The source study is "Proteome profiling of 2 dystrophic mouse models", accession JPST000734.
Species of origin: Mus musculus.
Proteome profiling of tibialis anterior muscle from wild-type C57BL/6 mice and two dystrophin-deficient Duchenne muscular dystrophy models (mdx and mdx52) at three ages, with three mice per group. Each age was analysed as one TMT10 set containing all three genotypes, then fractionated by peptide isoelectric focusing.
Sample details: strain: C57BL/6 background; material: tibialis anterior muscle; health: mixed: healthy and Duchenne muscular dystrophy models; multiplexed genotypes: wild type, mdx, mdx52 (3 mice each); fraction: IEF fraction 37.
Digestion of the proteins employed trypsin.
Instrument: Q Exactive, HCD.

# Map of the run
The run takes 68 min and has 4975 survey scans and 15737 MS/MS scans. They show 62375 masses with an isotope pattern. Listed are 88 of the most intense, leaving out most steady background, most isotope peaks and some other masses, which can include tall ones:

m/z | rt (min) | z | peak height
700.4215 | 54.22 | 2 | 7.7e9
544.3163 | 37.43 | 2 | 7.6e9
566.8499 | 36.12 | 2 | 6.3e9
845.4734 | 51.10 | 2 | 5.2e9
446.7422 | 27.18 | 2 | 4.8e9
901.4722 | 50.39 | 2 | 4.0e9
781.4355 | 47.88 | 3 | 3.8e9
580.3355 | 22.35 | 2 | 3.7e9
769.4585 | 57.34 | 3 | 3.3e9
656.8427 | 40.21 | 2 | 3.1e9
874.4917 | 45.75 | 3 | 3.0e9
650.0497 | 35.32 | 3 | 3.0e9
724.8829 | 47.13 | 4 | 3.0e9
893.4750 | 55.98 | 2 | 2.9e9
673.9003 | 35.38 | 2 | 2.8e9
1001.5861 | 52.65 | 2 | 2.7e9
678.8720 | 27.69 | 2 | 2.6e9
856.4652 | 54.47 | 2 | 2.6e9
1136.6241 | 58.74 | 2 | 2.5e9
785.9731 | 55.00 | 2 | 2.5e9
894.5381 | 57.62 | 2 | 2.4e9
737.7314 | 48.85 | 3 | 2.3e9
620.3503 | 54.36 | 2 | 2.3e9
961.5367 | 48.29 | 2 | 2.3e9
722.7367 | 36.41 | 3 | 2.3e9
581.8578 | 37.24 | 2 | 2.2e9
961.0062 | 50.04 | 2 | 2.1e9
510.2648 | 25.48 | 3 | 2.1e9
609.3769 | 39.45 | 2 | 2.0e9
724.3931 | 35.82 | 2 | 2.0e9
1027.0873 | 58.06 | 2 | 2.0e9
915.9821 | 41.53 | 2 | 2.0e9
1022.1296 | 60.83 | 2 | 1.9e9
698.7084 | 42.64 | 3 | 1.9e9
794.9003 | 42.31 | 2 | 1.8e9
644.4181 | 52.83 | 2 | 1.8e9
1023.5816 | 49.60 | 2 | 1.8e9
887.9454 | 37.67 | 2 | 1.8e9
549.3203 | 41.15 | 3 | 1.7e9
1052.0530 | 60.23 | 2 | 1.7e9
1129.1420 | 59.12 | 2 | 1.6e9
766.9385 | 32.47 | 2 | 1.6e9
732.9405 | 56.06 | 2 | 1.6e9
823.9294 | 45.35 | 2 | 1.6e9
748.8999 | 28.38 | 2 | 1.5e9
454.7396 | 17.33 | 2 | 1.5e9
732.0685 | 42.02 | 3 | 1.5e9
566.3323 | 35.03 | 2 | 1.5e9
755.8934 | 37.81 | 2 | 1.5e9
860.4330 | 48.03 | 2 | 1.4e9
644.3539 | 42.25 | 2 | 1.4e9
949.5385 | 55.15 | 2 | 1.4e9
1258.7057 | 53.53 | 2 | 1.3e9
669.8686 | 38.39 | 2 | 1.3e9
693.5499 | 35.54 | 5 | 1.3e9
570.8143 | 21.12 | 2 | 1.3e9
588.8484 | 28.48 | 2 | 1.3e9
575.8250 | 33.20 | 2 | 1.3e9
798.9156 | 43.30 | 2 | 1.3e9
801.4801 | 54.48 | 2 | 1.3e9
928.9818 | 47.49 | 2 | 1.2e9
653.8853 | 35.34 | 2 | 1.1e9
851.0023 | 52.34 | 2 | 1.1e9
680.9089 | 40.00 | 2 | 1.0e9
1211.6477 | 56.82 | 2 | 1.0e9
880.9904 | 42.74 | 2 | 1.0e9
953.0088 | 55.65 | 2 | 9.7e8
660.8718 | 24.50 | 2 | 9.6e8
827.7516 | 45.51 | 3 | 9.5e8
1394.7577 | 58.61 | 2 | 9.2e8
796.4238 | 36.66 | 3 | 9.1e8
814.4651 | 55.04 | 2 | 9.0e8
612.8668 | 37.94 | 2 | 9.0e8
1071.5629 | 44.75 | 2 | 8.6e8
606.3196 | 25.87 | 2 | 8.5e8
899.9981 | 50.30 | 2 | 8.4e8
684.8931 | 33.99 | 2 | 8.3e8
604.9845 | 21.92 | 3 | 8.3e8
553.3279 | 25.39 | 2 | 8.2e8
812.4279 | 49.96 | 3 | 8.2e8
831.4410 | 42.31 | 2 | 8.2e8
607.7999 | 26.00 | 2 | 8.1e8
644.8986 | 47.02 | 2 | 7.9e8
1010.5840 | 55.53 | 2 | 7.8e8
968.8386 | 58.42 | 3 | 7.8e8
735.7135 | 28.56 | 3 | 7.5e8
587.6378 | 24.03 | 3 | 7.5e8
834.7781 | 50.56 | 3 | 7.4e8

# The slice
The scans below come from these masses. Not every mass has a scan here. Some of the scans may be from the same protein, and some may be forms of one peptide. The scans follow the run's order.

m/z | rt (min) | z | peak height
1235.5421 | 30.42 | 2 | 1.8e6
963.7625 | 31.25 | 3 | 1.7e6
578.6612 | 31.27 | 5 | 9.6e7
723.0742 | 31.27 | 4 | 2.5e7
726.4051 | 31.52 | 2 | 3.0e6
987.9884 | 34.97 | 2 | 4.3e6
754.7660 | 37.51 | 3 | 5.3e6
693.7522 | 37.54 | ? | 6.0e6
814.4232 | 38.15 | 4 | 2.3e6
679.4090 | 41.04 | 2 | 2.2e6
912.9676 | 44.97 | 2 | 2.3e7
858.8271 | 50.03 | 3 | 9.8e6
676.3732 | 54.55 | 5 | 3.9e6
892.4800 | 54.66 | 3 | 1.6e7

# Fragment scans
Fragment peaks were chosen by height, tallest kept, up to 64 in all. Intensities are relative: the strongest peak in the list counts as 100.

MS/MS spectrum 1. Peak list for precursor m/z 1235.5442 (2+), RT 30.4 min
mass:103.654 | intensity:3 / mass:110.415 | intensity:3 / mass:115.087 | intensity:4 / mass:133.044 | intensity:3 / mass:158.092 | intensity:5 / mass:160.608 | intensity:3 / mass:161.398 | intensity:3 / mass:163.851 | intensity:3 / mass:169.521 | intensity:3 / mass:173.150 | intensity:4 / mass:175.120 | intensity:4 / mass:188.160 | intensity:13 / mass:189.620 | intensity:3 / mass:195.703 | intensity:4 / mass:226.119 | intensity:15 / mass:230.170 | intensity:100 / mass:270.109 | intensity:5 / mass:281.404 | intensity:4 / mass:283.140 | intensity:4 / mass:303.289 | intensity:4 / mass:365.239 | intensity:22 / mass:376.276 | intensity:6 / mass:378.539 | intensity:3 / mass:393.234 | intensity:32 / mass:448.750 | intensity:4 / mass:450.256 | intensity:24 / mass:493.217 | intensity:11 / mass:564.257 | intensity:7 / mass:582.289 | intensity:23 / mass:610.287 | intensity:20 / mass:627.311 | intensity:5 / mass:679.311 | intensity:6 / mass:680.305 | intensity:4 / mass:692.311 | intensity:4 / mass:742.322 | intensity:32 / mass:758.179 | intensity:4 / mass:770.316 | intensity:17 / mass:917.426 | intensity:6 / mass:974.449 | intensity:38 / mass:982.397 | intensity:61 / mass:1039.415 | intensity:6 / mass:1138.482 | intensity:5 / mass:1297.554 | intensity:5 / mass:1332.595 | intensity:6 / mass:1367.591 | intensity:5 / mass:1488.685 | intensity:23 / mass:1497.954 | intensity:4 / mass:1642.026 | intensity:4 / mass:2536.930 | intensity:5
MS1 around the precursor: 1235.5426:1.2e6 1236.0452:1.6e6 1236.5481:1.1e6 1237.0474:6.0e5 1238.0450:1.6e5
Best hit: [TMT6plex]-YGC[Carbamidomethyl]C[Carbamidomethyl]PDGVSAAEGPQQAGC[Carbamidomethyl]TR - confident
Explained peaks: 230.170 (cleaved tag) | 982.397 (b6) | 974.449 (y9) | 742.322 (a4) | 393.234 (b1) | 450.256 (b2) | 1488.685 (y15) | 582.289 (a3) | 365.239 (a1) | 610.287 (b3) | 770.316 (b4) | 226.119 (int. PQ) | 493.217 (y4) | 564.257 (y5) | 1332.595 (y13) | 917.426 (y8) | 1039.415 (b7) | 158.092 (y1-NH3) | 1138.482 (b8) | 1367.591 (b11) | 270.109 (int. PDG) | 283.140 (int. GPQ) | 175.120 (y1) | 692.311 (y6) | 133.044 (immonium C(cam))

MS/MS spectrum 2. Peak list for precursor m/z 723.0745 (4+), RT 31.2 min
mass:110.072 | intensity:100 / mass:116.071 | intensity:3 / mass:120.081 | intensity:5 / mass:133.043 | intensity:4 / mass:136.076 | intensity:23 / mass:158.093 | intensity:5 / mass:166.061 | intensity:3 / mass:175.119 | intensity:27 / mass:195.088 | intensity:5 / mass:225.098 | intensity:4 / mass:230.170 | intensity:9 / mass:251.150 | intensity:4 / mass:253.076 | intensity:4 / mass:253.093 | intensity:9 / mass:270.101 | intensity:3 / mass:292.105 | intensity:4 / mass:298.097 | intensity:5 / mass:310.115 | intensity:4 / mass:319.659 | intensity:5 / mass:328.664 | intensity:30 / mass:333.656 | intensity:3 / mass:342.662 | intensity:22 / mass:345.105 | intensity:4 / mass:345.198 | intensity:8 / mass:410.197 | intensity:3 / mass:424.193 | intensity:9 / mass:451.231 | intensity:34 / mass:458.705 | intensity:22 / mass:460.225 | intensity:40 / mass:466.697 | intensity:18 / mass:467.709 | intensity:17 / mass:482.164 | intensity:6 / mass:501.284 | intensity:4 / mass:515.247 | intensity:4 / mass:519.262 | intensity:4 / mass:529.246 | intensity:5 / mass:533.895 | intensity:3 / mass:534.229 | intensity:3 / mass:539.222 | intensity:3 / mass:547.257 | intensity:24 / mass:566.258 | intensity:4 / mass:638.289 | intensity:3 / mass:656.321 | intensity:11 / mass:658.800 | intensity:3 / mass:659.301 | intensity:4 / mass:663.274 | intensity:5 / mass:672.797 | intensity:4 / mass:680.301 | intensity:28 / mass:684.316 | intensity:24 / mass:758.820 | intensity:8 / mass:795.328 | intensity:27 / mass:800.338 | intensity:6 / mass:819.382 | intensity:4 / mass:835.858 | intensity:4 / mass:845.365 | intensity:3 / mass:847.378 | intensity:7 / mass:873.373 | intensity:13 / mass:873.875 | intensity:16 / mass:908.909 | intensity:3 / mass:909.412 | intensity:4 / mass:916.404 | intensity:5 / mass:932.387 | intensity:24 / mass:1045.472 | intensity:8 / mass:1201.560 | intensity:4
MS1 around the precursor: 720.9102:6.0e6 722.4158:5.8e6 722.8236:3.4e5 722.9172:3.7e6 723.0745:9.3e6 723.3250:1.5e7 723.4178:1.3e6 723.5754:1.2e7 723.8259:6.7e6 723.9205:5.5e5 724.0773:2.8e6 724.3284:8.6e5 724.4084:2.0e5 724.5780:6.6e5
Best hit: [TMT6plex]-DDSHYSLC[Carbamidomethyl]HGDTAGVIHDNDFER - confident
Explained peaks: 110.072 (immonium H) | 460.225 (b2) | 451.231 (y3) | 680.301 (y5) | 175.119 (y1) | 795.328 (y6) | 684.316 (b4) | 547.257 (b3) | 932.387 (y7) | 136.076 (immonium Y) | 458.705 (b6-H2O++) | 342.662 (b4++) | 466.697 (y7++) | 467.709 (b6++) | 873.875 (b14++ iso1) | 873.373 (b14++) | 656.321 (a4) | 253.093 (int. HD) | 424.193 (b5++) | 230.170 (cleaved tag) | 345.198 (b1) | 758.820 (b11++) | 1045.472 (y8) | 847.378 (b5) | 482.164 (int. HDND) | 800.338 (b12-H2O++) | 120.081 (immonium F) | 529.246 (b3-H2O) | 298.097 (int. C[Carbamidomethyl]H) | 916.404 (b6-H2O) | 663.274 (y5-NH3) | 195.088 (int. HG) | 158.093 (y1-NH3) | 310.115 (int. HGD) | 566.258 (y4) | 515.247 (b7-H2O++) | 225.098 (int. SH) | 672.797 (b9++) | 251.150 (int. IH) | 519.262 (a3) | 819.382 (a5) | 835.858 (b13-H2O++) | 345.105 (int. DND) | 1201.560 (y10) | 133.043 (immonium C(cam)) | 333.656 (b4-H2O++) | 270.101 (int. C[Carbamidomethyl]H-CO)

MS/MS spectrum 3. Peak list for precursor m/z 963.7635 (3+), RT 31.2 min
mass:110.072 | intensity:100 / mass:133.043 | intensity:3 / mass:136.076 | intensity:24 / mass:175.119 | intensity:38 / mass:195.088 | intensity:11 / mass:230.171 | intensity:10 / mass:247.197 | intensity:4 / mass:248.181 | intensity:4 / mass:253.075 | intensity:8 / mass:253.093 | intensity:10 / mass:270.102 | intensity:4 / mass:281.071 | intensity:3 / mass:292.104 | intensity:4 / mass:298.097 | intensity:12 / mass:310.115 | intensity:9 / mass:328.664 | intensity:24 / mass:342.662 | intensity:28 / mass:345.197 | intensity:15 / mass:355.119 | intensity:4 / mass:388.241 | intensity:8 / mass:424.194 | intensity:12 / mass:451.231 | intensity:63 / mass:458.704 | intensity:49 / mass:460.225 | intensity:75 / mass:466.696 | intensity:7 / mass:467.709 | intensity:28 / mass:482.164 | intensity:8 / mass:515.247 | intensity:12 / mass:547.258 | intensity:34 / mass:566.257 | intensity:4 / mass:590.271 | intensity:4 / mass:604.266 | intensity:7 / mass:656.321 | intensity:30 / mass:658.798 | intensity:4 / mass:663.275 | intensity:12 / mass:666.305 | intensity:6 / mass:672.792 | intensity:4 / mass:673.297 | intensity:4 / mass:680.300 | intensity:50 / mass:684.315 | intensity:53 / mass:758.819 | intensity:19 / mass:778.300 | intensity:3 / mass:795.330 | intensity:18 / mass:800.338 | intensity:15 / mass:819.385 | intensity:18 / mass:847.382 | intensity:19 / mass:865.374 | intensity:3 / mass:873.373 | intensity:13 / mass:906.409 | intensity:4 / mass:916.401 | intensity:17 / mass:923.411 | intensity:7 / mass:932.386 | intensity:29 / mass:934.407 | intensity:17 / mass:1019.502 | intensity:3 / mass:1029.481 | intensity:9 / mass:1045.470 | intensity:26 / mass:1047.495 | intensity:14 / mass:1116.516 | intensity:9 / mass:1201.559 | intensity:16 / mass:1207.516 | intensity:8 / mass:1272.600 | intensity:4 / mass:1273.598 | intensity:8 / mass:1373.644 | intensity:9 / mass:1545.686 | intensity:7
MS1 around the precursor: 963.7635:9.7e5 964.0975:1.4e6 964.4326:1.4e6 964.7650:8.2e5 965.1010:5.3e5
The same neutral mass as scan 2, in a different charge state and at about the same time. Recurring here: scan 2's y3, y4, y5, y6, y7, y7++, y8 and y10.
Best hit: [TMT6plex]-DDSHYSLC[Carbamidomethyl]HGDTAGVIHDNDFER - confident
Explained peaks: 110.072 (immonium H) | 460.225 (b2) | 451.231 (y3) | 684.315 (b4) | 680.300 (y5) | 458.704 (b6-H2O++) | 175.119 (y1) | 547.258 (b3) | 656.321 (a4) | 932.386 (y7) | 467.709 (b6++) | 342.662 (b4++) | 1045.470 (y8) | 136.076 (immonium Y) | 758.819 (b11++) | 847.382 (b5) | 819.385 (a5) | 795.330 (y6) | 916.401 (b6-H2O) | 934.407 (b6) | 1201.559 (y10) | 345.197 (b1) | 800.338 (b12-H2O++) | 1047.495 (b7) | 873.373 (b14++) | 424.194 (b5++) | 663.275 (y5-NH3) | 298.097 (int. C[Carbamidomethyl]H) | 515.247 (b7-H2O++) | 195.088 (int. HG) | 230.171 (cleaved tag) | 253.093 (int. HD) | 1373.644 (y12) | 1029.481 (b7-H2O) | 310.115 (int. HGD) | 482.164 (int. HDND) | 1207.516 (b8) | 466.696 (y7++) | 1545.686 (y14) | 604.266 (b8++) | 666.305 (b4-H2O) | 1272.600 (y11) | 355.119 (int. C[Carbamidomethyl]HG) | 566.257 (y4) | 270.102 (int. C[Carbamidomethyl]H-CO) | 673.297 (b9++ iso1) | 672.792 (b9++) | 778.300 (y6-NH3) | 1019.502 (a7) | 133.043 (immonium C(cam))

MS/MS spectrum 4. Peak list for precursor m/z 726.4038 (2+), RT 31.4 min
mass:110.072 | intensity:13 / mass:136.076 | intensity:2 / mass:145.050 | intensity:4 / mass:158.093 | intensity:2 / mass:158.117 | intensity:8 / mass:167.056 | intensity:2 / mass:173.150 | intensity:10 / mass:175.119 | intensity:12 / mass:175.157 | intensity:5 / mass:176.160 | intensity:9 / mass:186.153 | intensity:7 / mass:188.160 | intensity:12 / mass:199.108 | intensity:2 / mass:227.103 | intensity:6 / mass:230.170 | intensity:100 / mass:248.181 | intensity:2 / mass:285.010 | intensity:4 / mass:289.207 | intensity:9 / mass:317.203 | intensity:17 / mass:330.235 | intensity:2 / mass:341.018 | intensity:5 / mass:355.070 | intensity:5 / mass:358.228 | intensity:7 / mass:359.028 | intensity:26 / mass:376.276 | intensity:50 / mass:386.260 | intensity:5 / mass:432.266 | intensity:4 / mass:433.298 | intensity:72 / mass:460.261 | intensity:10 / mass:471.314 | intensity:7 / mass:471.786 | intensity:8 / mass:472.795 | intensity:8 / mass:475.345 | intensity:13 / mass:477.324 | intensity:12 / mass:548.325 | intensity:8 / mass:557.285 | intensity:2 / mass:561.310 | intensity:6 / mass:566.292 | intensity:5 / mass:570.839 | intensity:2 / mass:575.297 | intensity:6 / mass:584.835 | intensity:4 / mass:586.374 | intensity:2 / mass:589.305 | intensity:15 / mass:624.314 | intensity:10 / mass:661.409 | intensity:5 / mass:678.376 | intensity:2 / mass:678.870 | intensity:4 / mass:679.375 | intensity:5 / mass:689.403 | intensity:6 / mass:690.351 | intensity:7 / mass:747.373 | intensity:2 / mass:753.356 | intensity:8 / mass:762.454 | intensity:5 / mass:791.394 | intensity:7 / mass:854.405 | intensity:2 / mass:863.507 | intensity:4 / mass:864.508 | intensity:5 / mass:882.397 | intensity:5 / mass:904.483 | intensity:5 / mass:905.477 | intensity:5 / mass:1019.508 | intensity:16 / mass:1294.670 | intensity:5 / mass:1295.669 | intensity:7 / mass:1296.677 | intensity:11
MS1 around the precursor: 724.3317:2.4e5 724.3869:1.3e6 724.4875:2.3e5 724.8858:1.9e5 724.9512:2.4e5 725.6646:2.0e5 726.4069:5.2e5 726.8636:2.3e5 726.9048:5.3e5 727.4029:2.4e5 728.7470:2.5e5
Best hit: [TMT6plex]-SE[Methyl]ETTIDGK[TMT6plex] - fairly confident
Explained peaks: 230.170 (cleaved tag) | 433.298 (y2) | 376.276 (y1) | 317.203 (b1) | 1019.508 (b7) | 589.305 (b3) | 460.261 (b2) | 289.207 (a1) | 548.325 (y3) | 791.394 (b5) | 690.351 (b4) | 561.310 (a3) | 661.409 (y4) | 904.483 (b6) | 762.454 (y5) | 432.266 (a2) | 863.507 (y6)

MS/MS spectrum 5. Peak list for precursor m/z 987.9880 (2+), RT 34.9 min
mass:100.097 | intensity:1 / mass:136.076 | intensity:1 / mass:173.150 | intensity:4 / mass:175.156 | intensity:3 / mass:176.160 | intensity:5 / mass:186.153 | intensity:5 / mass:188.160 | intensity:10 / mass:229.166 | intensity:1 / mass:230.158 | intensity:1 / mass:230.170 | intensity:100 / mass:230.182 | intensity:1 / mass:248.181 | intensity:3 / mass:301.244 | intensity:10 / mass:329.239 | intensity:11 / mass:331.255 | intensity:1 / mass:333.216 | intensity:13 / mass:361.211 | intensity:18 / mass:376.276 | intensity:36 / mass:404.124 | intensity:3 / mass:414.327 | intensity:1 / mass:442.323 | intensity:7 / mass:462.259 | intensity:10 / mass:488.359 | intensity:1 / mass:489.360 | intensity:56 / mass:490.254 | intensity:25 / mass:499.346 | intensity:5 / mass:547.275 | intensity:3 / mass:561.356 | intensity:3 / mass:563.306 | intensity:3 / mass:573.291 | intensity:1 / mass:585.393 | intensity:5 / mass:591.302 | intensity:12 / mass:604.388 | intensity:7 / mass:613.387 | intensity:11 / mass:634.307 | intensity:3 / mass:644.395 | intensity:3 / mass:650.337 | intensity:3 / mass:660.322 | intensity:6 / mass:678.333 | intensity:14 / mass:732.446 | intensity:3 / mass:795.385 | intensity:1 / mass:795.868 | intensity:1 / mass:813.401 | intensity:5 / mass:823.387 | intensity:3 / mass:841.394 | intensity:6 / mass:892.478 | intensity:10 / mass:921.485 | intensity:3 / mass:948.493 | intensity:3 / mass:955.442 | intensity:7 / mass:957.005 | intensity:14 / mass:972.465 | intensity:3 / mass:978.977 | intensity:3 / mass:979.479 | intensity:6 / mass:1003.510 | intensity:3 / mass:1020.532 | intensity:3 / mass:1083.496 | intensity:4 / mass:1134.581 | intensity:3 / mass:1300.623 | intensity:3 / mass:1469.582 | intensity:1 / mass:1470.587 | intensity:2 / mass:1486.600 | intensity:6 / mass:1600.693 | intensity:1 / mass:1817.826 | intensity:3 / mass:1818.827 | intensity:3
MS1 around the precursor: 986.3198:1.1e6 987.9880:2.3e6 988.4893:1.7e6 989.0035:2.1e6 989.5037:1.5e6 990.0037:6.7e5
Best hit: [TMT6plex]-METSYNQC[Carbamidomethyl]QDLK[TMT6plex] - confident
Explained peaks: 230.170 (cleaved tag) | 489.360 (y2) | 376.276 (y1) | 490.254 (b2) | 361.211 (b1) | 678.333 (b4) | 333.216 (a1) | 591.302 (b3) | 462.259 (a2) | 892.478 (y5) | 955.442 (b6) | 604.388 (y3) | 841.394 (b5) | 979.479 (parent-NH3++) | 660.322 (b4-H2O) | 813.401 (a5) | 1083.496 (b7) | 650.337 (a4) | 732.446 (y4) | 563.306 (a3) | 1134.581 (y7) | 1020.532 (y6) | 1003.510 (y6-NH3) | 978.977 (parent-H2O++) | 404.124 (int. C[Carbamidomethyl]QD) | 823.387 (b5-H2O) | 1470.587 (b10-NH3 iso1) | 136.076 (immonium Y) | 573.291 (b3-H2O) | 1469.582 (b10-NH3)

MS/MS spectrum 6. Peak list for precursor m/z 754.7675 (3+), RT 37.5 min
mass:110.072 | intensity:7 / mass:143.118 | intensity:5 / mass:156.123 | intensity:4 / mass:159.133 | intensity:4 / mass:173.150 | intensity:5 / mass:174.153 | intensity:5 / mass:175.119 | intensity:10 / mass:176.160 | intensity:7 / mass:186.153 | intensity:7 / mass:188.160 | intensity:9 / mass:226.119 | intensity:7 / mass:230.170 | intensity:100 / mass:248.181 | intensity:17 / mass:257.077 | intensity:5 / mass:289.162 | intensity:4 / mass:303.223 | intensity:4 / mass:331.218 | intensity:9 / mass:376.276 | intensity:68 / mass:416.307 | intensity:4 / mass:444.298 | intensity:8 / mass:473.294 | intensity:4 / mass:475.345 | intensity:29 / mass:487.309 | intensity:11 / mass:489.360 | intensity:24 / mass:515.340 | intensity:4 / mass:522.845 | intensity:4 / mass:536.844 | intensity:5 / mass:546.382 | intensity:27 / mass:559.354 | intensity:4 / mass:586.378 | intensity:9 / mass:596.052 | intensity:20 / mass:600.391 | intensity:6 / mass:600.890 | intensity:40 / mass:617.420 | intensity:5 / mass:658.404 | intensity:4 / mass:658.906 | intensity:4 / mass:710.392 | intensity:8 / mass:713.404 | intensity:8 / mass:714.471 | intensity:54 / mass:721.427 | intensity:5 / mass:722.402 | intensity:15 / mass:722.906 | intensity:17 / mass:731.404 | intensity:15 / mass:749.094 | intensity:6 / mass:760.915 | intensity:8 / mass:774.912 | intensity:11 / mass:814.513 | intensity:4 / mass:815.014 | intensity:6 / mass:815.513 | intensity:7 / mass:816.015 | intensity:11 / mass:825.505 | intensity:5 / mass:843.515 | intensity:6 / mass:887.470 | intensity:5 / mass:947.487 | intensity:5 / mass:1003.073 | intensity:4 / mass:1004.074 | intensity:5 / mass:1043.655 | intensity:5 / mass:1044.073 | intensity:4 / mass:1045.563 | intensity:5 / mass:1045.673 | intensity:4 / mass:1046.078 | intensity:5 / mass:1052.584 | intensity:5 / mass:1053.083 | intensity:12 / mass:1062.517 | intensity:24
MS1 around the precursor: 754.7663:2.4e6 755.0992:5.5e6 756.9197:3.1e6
Best hit: [TMT6plex]-SSSDLK[Succinyl]DK[TMT6plex]EPQLK[TMT6plex] - fairly confident
Explained peaks: 230.170 (cleaved tag) | 376.276 (y1) | 714.471 (y4) | 600.890 (y6++) | 1062.517 (b7) | 489.360 (y2) | 774.912 (b9++) | 710.392 (b8++) | 749.094 (parent-NH3+++) | 600.391 (y3-NH3) | 843.515 (y5) | 887.470 (b11++) | 947.487 (b6) | 617.420 (y3) | 825.505 (y5-H2O) | 658.906 (y7++ iso1) | 658.404 (y7++)

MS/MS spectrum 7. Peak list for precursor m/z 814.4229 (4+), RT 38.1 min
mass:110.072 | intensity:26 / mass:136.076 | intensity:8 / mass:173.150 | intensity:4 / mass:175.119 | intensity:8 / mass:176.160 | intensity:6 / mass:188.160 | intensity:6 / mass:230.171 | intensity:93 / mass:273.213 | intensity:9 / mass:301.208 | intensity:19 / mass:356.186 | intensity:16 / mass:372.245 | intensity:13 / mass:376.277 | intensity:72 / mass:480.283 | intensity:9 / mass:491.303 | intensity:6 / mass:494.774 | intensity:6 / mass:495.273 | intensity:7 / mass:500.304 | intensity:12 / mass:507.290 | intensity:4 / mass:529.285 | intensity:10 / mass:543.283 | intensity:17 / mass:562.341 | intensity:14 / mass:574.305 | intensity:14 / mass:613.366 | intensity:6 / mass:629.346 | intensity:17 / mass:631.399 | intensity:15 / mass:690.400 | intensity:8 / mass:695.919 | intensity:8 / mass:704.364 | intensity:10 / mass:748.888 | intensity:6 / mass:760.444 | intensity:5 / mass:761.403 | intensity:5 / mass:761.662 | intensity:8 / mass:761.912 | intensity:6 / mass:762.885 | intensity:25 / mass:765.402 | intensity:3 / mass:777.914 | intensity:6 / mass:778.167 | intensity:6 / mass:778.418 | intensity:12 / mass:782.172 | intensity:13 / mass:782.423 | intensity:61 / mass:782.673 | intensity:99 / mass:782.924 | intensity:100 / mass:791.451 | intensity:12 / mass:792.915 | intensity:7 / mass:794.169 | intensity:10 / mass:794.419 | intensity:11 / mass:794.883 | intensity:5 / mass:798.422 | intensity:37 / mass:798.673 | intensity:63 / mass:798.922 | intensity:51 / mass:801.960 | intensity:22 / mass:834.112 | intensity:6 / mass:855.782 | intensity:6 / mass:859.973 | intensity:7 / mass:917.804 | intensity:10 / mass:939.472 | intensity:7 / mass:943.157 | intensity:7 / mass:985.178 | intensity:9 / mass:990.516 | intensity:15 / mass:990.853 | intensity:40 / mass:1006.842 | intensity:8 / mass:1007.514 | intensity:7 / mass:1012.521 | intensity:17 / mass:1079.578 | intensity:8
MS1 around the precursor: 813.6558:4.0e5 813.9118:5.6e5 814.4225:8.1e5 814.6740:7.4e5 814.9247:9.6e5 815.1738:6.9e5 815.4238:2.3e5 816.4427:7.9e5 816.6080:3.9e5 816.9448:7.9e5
Best hit: [TMT6plex]-AAQEANRDLM[Oxidation]QDM[Oxidation]EELK[TMT6plex]TQADK[TMT6plex] - confident
Explained peaks: 230.171 (cleaved tag) | 376.277 (y1) | 798.673 (parent-CH4SO++++ iso1) | 798.922 (parent-CH4SO++++ iso2) | 798.422 (parent-CH4SO++++) | 301.208 (b1) | 629.346 (b4) | 543.283 (b8++) | 631.399 (y7++) | 562.341 (y3) | 372.245 (b2) | 500.304 (b3) | 791.451 (y5) | 273.213 (a1) | 695.919 (y8++) | 690.400 (y4) | 491.303 (y2) | 794.883 (b12++) | 760.444 (y9++)

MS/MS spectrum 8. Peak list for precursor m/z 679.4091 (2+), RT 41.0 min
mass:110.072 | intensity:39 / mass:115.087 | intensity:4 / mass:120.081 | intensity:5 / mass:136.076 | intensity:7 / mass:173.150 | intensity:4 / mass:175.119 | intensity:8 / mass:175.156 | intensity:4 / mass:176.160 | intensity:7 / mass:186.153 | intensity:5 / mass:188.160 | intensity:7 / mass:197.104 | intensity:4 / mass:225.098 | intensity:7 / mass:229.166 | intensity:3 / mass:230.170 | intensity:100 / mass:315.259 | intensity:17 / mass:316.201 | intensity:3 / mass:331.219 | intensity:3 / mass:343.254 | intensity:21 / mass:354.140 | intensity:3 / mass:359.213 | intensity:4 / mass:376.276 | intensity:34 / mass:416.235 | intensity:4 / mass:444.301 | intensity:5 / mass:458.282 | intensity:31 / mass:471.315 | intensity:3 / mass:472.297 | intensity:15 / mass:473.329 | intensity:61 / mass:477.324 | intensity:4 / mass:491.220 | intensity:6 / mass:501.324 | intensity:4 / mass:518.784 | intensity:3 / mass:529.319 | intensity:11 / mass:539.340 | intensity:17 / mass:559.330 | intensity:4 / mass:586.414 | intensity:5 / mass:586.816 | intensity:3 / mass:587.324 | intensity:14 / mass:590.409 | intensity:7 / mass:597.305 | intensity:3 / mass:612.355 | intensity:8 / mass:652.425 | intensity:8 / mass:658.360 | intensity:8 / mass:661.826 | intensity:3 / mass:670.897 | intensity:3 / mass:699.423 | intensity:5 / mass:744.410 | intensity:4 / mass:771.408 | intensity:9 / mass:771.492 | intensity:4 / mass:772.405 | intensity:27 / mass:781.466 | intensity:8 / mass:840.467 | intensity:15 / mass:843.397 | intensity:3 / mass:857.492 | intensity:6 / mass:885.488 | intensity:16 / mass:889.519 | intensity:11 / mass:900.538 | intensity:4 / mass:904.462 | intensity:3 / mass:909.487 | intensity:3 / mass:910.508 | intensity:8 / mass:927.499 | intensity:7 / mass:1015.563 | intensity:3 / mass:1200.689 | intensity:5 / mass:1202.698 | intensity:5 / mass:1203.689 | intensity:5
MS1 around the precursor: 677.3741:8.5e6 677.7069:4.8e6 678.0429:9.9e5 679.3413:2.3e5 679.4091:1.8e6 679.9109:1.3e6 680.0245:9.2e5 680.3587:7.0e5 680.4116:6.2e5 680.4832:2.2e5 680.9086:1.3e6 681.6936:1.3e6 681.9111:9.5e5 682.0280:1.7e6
Best hit: [TMT6plex]-LDEANLPK[TMT6plex] - confident
Explained peaks: 230.170 (cleaved tag) | 473.329 (y2) | 376.276 (y1) | 458.282 (b2) | 772.405 (b5) | 343.254 (b1) | 315.259 (a1) | 885.488 (b6) | 587.324 (b3) | 658.360 (b4) | 857.492 (a6) | 586.414 (y3) | 559.330 (a3) | 744.410 (a5) | 900.538 (y6) | 771.492 (y5) | 670.897 (parent-NH3++) | 1015.563 (y7)
Probable co-eluting peptide: [TMT6plex]-EGLM[Oxidation]LDSHEELYK[TMT6plex] [z=3] - 416.235 (b2) | 529.319 (b3) | 539.340 (y2) | 652.425 (y3) | 781.466 (y4) | 904.462 (b6) | 910.508 (y5)

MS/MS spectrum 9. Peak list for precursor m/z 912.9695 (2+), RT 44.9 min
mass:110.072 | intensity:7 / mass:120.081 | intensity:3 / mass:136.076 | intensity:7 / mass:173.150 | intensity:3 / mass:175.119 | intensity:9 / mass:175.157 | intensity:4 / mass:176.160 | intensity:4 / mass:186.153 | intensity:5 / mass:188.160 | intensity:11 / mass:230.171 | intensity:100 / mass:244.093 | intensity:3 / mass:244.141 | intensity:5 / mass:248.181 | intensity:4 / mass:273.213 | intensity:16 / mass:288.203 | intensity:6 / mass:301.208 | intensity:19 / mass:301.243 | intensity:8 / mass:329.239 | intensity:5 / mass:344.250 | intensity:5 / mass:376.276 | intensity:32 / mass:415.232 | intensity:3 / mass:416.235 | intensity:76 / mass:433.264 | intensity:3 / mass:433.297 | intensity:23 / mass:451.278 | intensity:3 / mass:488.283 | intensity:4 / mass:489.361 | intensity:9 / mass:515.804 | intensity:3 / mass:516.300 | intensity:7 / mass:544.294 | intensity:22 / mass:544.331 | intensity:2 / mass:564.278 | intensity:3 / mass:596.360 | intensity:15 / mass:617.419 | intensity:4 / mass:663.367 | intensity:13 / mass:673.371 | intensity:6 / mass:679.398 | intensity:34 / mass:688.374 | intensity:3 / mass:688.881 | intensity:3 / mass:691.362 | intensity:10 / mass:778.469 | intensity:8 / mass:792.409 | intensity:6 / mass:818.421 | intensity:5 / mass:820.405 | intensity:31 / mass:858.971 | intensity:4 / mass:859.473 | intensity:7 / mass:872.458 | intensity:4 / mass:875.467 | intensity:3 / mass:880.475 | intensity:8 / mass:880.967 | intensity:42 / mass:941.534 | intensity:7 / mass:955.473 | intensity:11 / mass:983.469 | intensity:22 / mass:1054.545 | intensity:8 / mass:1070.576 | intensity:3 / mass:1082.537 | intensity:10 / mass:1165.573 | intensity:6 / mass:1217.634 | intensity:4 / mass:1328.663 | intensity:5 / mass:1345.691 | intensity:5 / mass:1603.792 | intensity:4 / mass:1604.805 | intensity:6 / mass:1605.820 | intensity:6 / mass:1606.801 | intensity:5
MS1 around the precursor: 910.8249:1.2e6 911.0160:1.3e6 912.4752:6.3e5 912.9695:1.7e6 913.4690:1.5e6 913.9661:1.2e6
Best hit: [TMT6plex]-ADQFEYVM[Oxidation]YGK[TMT6plex] - confident
Explained peaks: 230.171 (cleaved tag) | 416.235 (b2) | 880.967 (parent-CH4SO++) | 679.398 (y4-CH4SO) | 376.276 (y1) | 820.405 (b5) | 433.297 (y2) | 983.469 (b6) | 544.294 (b3) | 301.208 (b1) | 273.213 (a1) | 596.360 (y3) | 663.367 (a4) | 955.473 (a6) | 691.362 (b4) | 1082.537 (b7) | 1054.545 (a7) | 778.469 (y5-CH4SO) | 516.300 (a3) | 941.534 (y6-CH4SO) | 136.076 (immonium Y) | 792.409 (a5) | 1165.573 (b8-CH4SO) | 1217.634 (y8-CH4SO) | 120.081 (immonium F) | 1070.576 (y7-CH4SO) | 244.093 (int. DQ)

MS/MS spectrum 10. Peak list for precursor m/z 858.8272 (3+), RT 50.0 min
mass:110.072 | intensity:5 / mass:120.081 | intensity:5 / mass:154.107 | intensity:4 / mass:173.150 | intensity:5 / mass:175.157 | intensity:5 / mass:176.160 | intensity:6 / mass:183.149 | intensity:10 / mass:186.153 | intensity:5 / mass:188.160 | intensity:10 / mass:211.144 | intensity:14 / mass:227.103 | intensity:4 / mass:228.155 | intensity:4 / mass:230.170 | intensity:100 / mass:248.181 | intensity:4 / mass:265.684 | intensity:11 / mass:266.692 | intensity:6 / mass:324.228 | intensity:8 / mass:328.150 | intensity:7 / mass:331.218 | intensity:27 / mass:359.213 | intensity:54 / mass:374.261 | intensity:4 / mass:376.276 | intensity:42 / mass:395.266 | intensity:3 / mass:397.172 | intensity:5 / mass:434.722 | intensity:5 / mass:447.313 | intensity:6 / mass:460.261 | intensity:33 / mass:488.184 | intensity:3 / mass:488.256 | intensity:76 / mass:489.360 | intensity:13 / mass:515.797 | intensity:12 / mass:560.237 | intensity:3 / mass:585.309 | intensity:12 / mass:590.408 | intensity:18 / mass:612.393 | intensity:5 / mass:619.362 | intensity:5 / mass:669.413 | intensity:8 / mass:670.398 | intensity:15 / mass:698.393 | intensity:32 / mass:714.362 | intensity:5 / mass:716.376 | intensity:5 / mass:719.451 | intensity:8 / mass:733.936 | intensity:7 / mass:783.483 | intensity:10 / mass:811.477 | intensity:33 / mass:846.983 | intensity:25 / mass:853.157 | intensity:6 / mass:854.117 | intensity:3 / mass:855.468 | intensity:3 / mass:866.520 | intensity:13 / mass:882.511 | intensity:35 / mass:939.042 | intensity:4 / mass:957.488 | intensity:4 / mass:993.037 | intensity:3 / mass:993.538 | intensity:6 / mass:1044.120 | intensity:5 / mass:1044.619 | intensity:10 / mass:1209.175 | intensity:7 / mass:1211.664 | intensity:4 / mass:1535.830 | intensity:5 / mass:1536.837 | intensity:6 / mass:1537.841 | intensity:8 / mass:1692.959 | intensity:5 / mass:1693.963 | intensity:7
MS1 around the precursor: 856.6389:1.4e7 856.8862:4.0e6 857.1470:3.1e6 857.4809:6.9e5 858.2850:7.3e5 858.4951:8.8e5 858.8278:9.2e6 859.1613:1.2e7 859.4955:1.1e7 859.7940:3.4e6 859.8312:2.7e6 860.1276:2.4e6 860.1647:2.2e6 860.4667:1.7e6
Best hit: [TMT6plex]-EEPLLAPEENK[TMT6plex]FETLK[TMT6plex] - confident
Explained peaks: 230.170 (cleaved tag) | 488.256 (b2) | 359.213 (b1) | 376.276 (y1) | 882.511 (b6) | 460.261 (a2) | 811.477 (b5) | 698.393 (b4) | 331.218 (a1) | 846.983 (y10++) | 590.408 (y3) | 670.398 (a4) | 211.144 (int. PL) | 489.360 (y2) | 866.520 (y5) | 585.309 (b3) | 783.483 (a5) | 183.149 (int. PL-CO) | 1044.619 (y14++ iso1) | 669.413 (y7++) | 324.228 (int. PLL) | 719.451 (y4) | 1693.963 (y10 iso1) | 733.936 (y8++) | 853.157 (parent-NH3+++) | 993.538 (b13++ iso1) | 1044.120 (y14++) | 1692.959 (y10) | 120.081 (immonium F) | 612.393 (y6++) | 227.103 (int. EP) | 939.042 (y12++) | 395.266 (int. PLLA) | 993.037 (b13++)

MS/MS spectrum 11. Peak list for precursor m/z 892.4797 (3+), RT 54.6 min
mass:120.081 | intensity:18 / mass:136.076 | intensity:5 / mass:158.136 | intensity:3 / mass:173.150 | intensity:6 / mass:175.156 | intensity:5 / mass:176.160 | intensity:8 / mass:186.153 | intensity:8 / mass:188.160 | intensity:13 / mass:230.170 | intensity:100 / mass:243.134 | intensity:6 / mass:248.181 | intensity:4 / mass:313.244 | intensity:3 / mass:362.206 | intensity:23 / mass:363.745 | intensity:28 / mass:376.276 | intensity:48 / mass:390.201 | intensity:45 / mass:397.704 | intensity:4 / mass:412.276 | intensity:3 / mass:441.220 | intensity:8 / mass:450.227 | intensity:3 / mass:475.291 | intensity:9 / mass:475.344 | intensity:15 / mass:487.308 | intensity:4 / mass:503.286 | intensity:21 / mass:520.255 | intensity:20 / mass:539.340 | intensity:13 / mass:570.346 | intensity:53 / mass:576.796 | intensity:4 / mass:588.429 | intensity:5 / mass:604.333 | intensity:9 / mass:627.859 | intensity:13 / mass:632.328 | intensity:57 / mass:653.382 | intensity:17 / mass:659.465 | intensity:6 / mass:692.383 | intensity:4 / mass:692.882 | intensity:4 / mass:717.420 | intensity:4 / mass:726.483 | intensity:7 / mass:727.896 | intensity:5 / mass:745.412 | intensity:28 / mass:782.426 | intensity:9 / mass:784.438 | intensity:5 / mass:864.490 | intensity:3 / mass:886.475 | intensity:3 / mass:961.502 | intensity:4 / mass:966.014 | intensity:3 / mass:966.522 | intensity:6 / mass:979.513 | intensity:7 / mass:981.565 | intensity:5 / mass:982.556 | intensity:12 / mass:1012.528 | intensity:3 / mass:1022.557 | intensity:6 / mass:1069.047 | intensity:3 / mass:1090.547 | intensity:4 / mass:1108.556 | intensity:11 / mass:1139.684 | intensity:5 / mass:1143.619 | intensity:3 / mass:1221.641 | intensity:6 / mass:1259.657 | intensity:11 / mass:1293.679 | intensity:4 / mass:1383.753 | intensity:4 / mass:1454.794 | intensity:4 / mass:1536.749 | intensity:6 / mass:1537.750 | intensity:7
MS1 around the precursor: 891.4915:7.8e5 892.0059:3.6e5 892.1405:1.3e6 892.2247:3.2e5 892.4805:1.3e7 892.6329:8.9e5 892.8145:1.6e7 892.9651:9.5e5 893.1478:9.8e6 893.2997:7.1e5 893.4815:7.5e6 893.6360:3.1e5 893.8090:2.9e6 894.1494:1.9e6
Best hit: [TMT6plex]-C[Carbamidomethyl]LELFSELAEDK[TMT6plex]ENYK[TMT6plex] - confident
Explained peaks: 230.170 (cleaved tag) | 632.328 (b3) | 570.346 (y5++) | 376.276 (y1) | 390.201 (b1) | 745.412 (b4) | 362.206 (a1) | 503.286 (b2) | 120.081 (immonium F) | 653.382 (y3) | 627.859 (y6++) | 539.340 (y2) | 1108.556 (b7) | 475.291 (a2) | 782.426 (y4) | 604.333 (a3) | 1537.750 (b11 iso1) | 979.513 (b6) | 966.522 (y12++ iso1) | 1221.641 (b8) | 1536.749 (b11) | 1022.557 (y13++) | 243.134 (int. LE) | 727.896 (y8++) | 784.438 (y9++) | 1139.684 (y5) | 136.076 (immonium Y) | 961.502 (b6-H2O) | 692.882 (y7++ iso1) | 717.420 (a4) | 1383.753 (y7) | 1454.794 (y8) | 1090.547 (b7-H2O) | 692.383 (y7++) | 487.308 (int. K[TMT6plex]E) | 966.014 (y12++) | 1143.619 (y15++) | 1069.047 (b14++) | 886.475 (parent-H2O+++)

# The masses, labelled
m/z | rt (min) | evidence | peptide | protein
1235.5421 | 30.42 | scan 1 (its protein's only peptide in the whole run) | [TMT6plex]-YGC[Carbamidomethyl]C[Carbamidomethyl]PDGVSAAEGPQQAGC[Carbamidomethyl]TR | Papln (rests on one peptide)
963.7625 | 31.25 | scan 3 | [TMT6plex]-DDSHYSLC[Carbamidomethyl]HGDTAGVIHDNDFER | Ppp1r3a
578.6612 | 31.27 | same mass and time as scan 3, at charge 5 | [TMT6plex]-DDSHYSLC[Carbamidomethyl]HGDTAGVIHDNDFER | Ppp1r3a
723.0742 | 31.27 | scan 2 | [TMT6plex]-DDSHYSLC[Carbamidomethyl]HGDTAGVIHDNDFER | Ppp1r3a
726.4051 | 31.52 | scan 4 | [TMT6plex]-SE[Methyl]ETTIDGK[TMT6plex] | Trdn
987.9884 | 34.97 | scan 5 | [TMT6plex]-METSYNQC[Carbamidomethyl]QDLK[TMT6plex] | Clip1
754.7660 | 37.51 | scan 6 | [TMT6plex]-SSSDLK[Succinyl]DK[TMT6plex]EPQLK[TMT6plex] | Trdn
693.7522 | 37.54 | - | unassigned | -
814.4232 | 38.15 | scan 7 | [TMT6plex]-AAQEANRDLM[Oxidation]QDM[Oxidation]EELK[TMT6plex]TQADK[TMT6plex] | Clip1
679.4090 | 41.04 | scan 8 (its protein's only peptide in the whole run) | [TMT6plex]-LDEANLPK[TMT6plex] | Tnfaip3 (rests on one peptide)
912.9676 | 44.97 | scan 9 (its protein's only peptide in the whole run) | [TMT6plex]-ADQFEYVM[Oxidation]YGK[TMT6plex] | Polr2h (rests on one peptide)
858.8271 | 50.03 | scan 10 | [TMT6plex]-EEPLLAPEENK[TMT6plex]FETLK[TMT6plex] | Ppp1r3a
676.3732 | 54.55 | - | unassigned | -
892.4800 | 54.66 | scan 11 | [TMT6plex]-C[Carbamidomethyl]LELFSELAEDK[TMT6plex]ENYK[TMT6plex] | Hsp90ab1

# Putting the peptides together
- Scans 2, 3 and 10: 2 peptides of Protein phosphatase 1 regulatory subunit 3A (Ppp1r3a, Q99MR9). These scans cover residues 265-280 and 758-780 of its 1089 residues.
- Scans 4 and 6: 2 peptides of Triadin (Trdn, E9Q9K5). These scans cover residues 335-343 and 476-488 of its 693 residues.
- Scans 5 and 7: 2 peptides of CAP-Gly domain-containing linker protein 1 (Clip1, Q922J3). These scans cover residues 968-979 and 1013-1034 of its 1391 residues.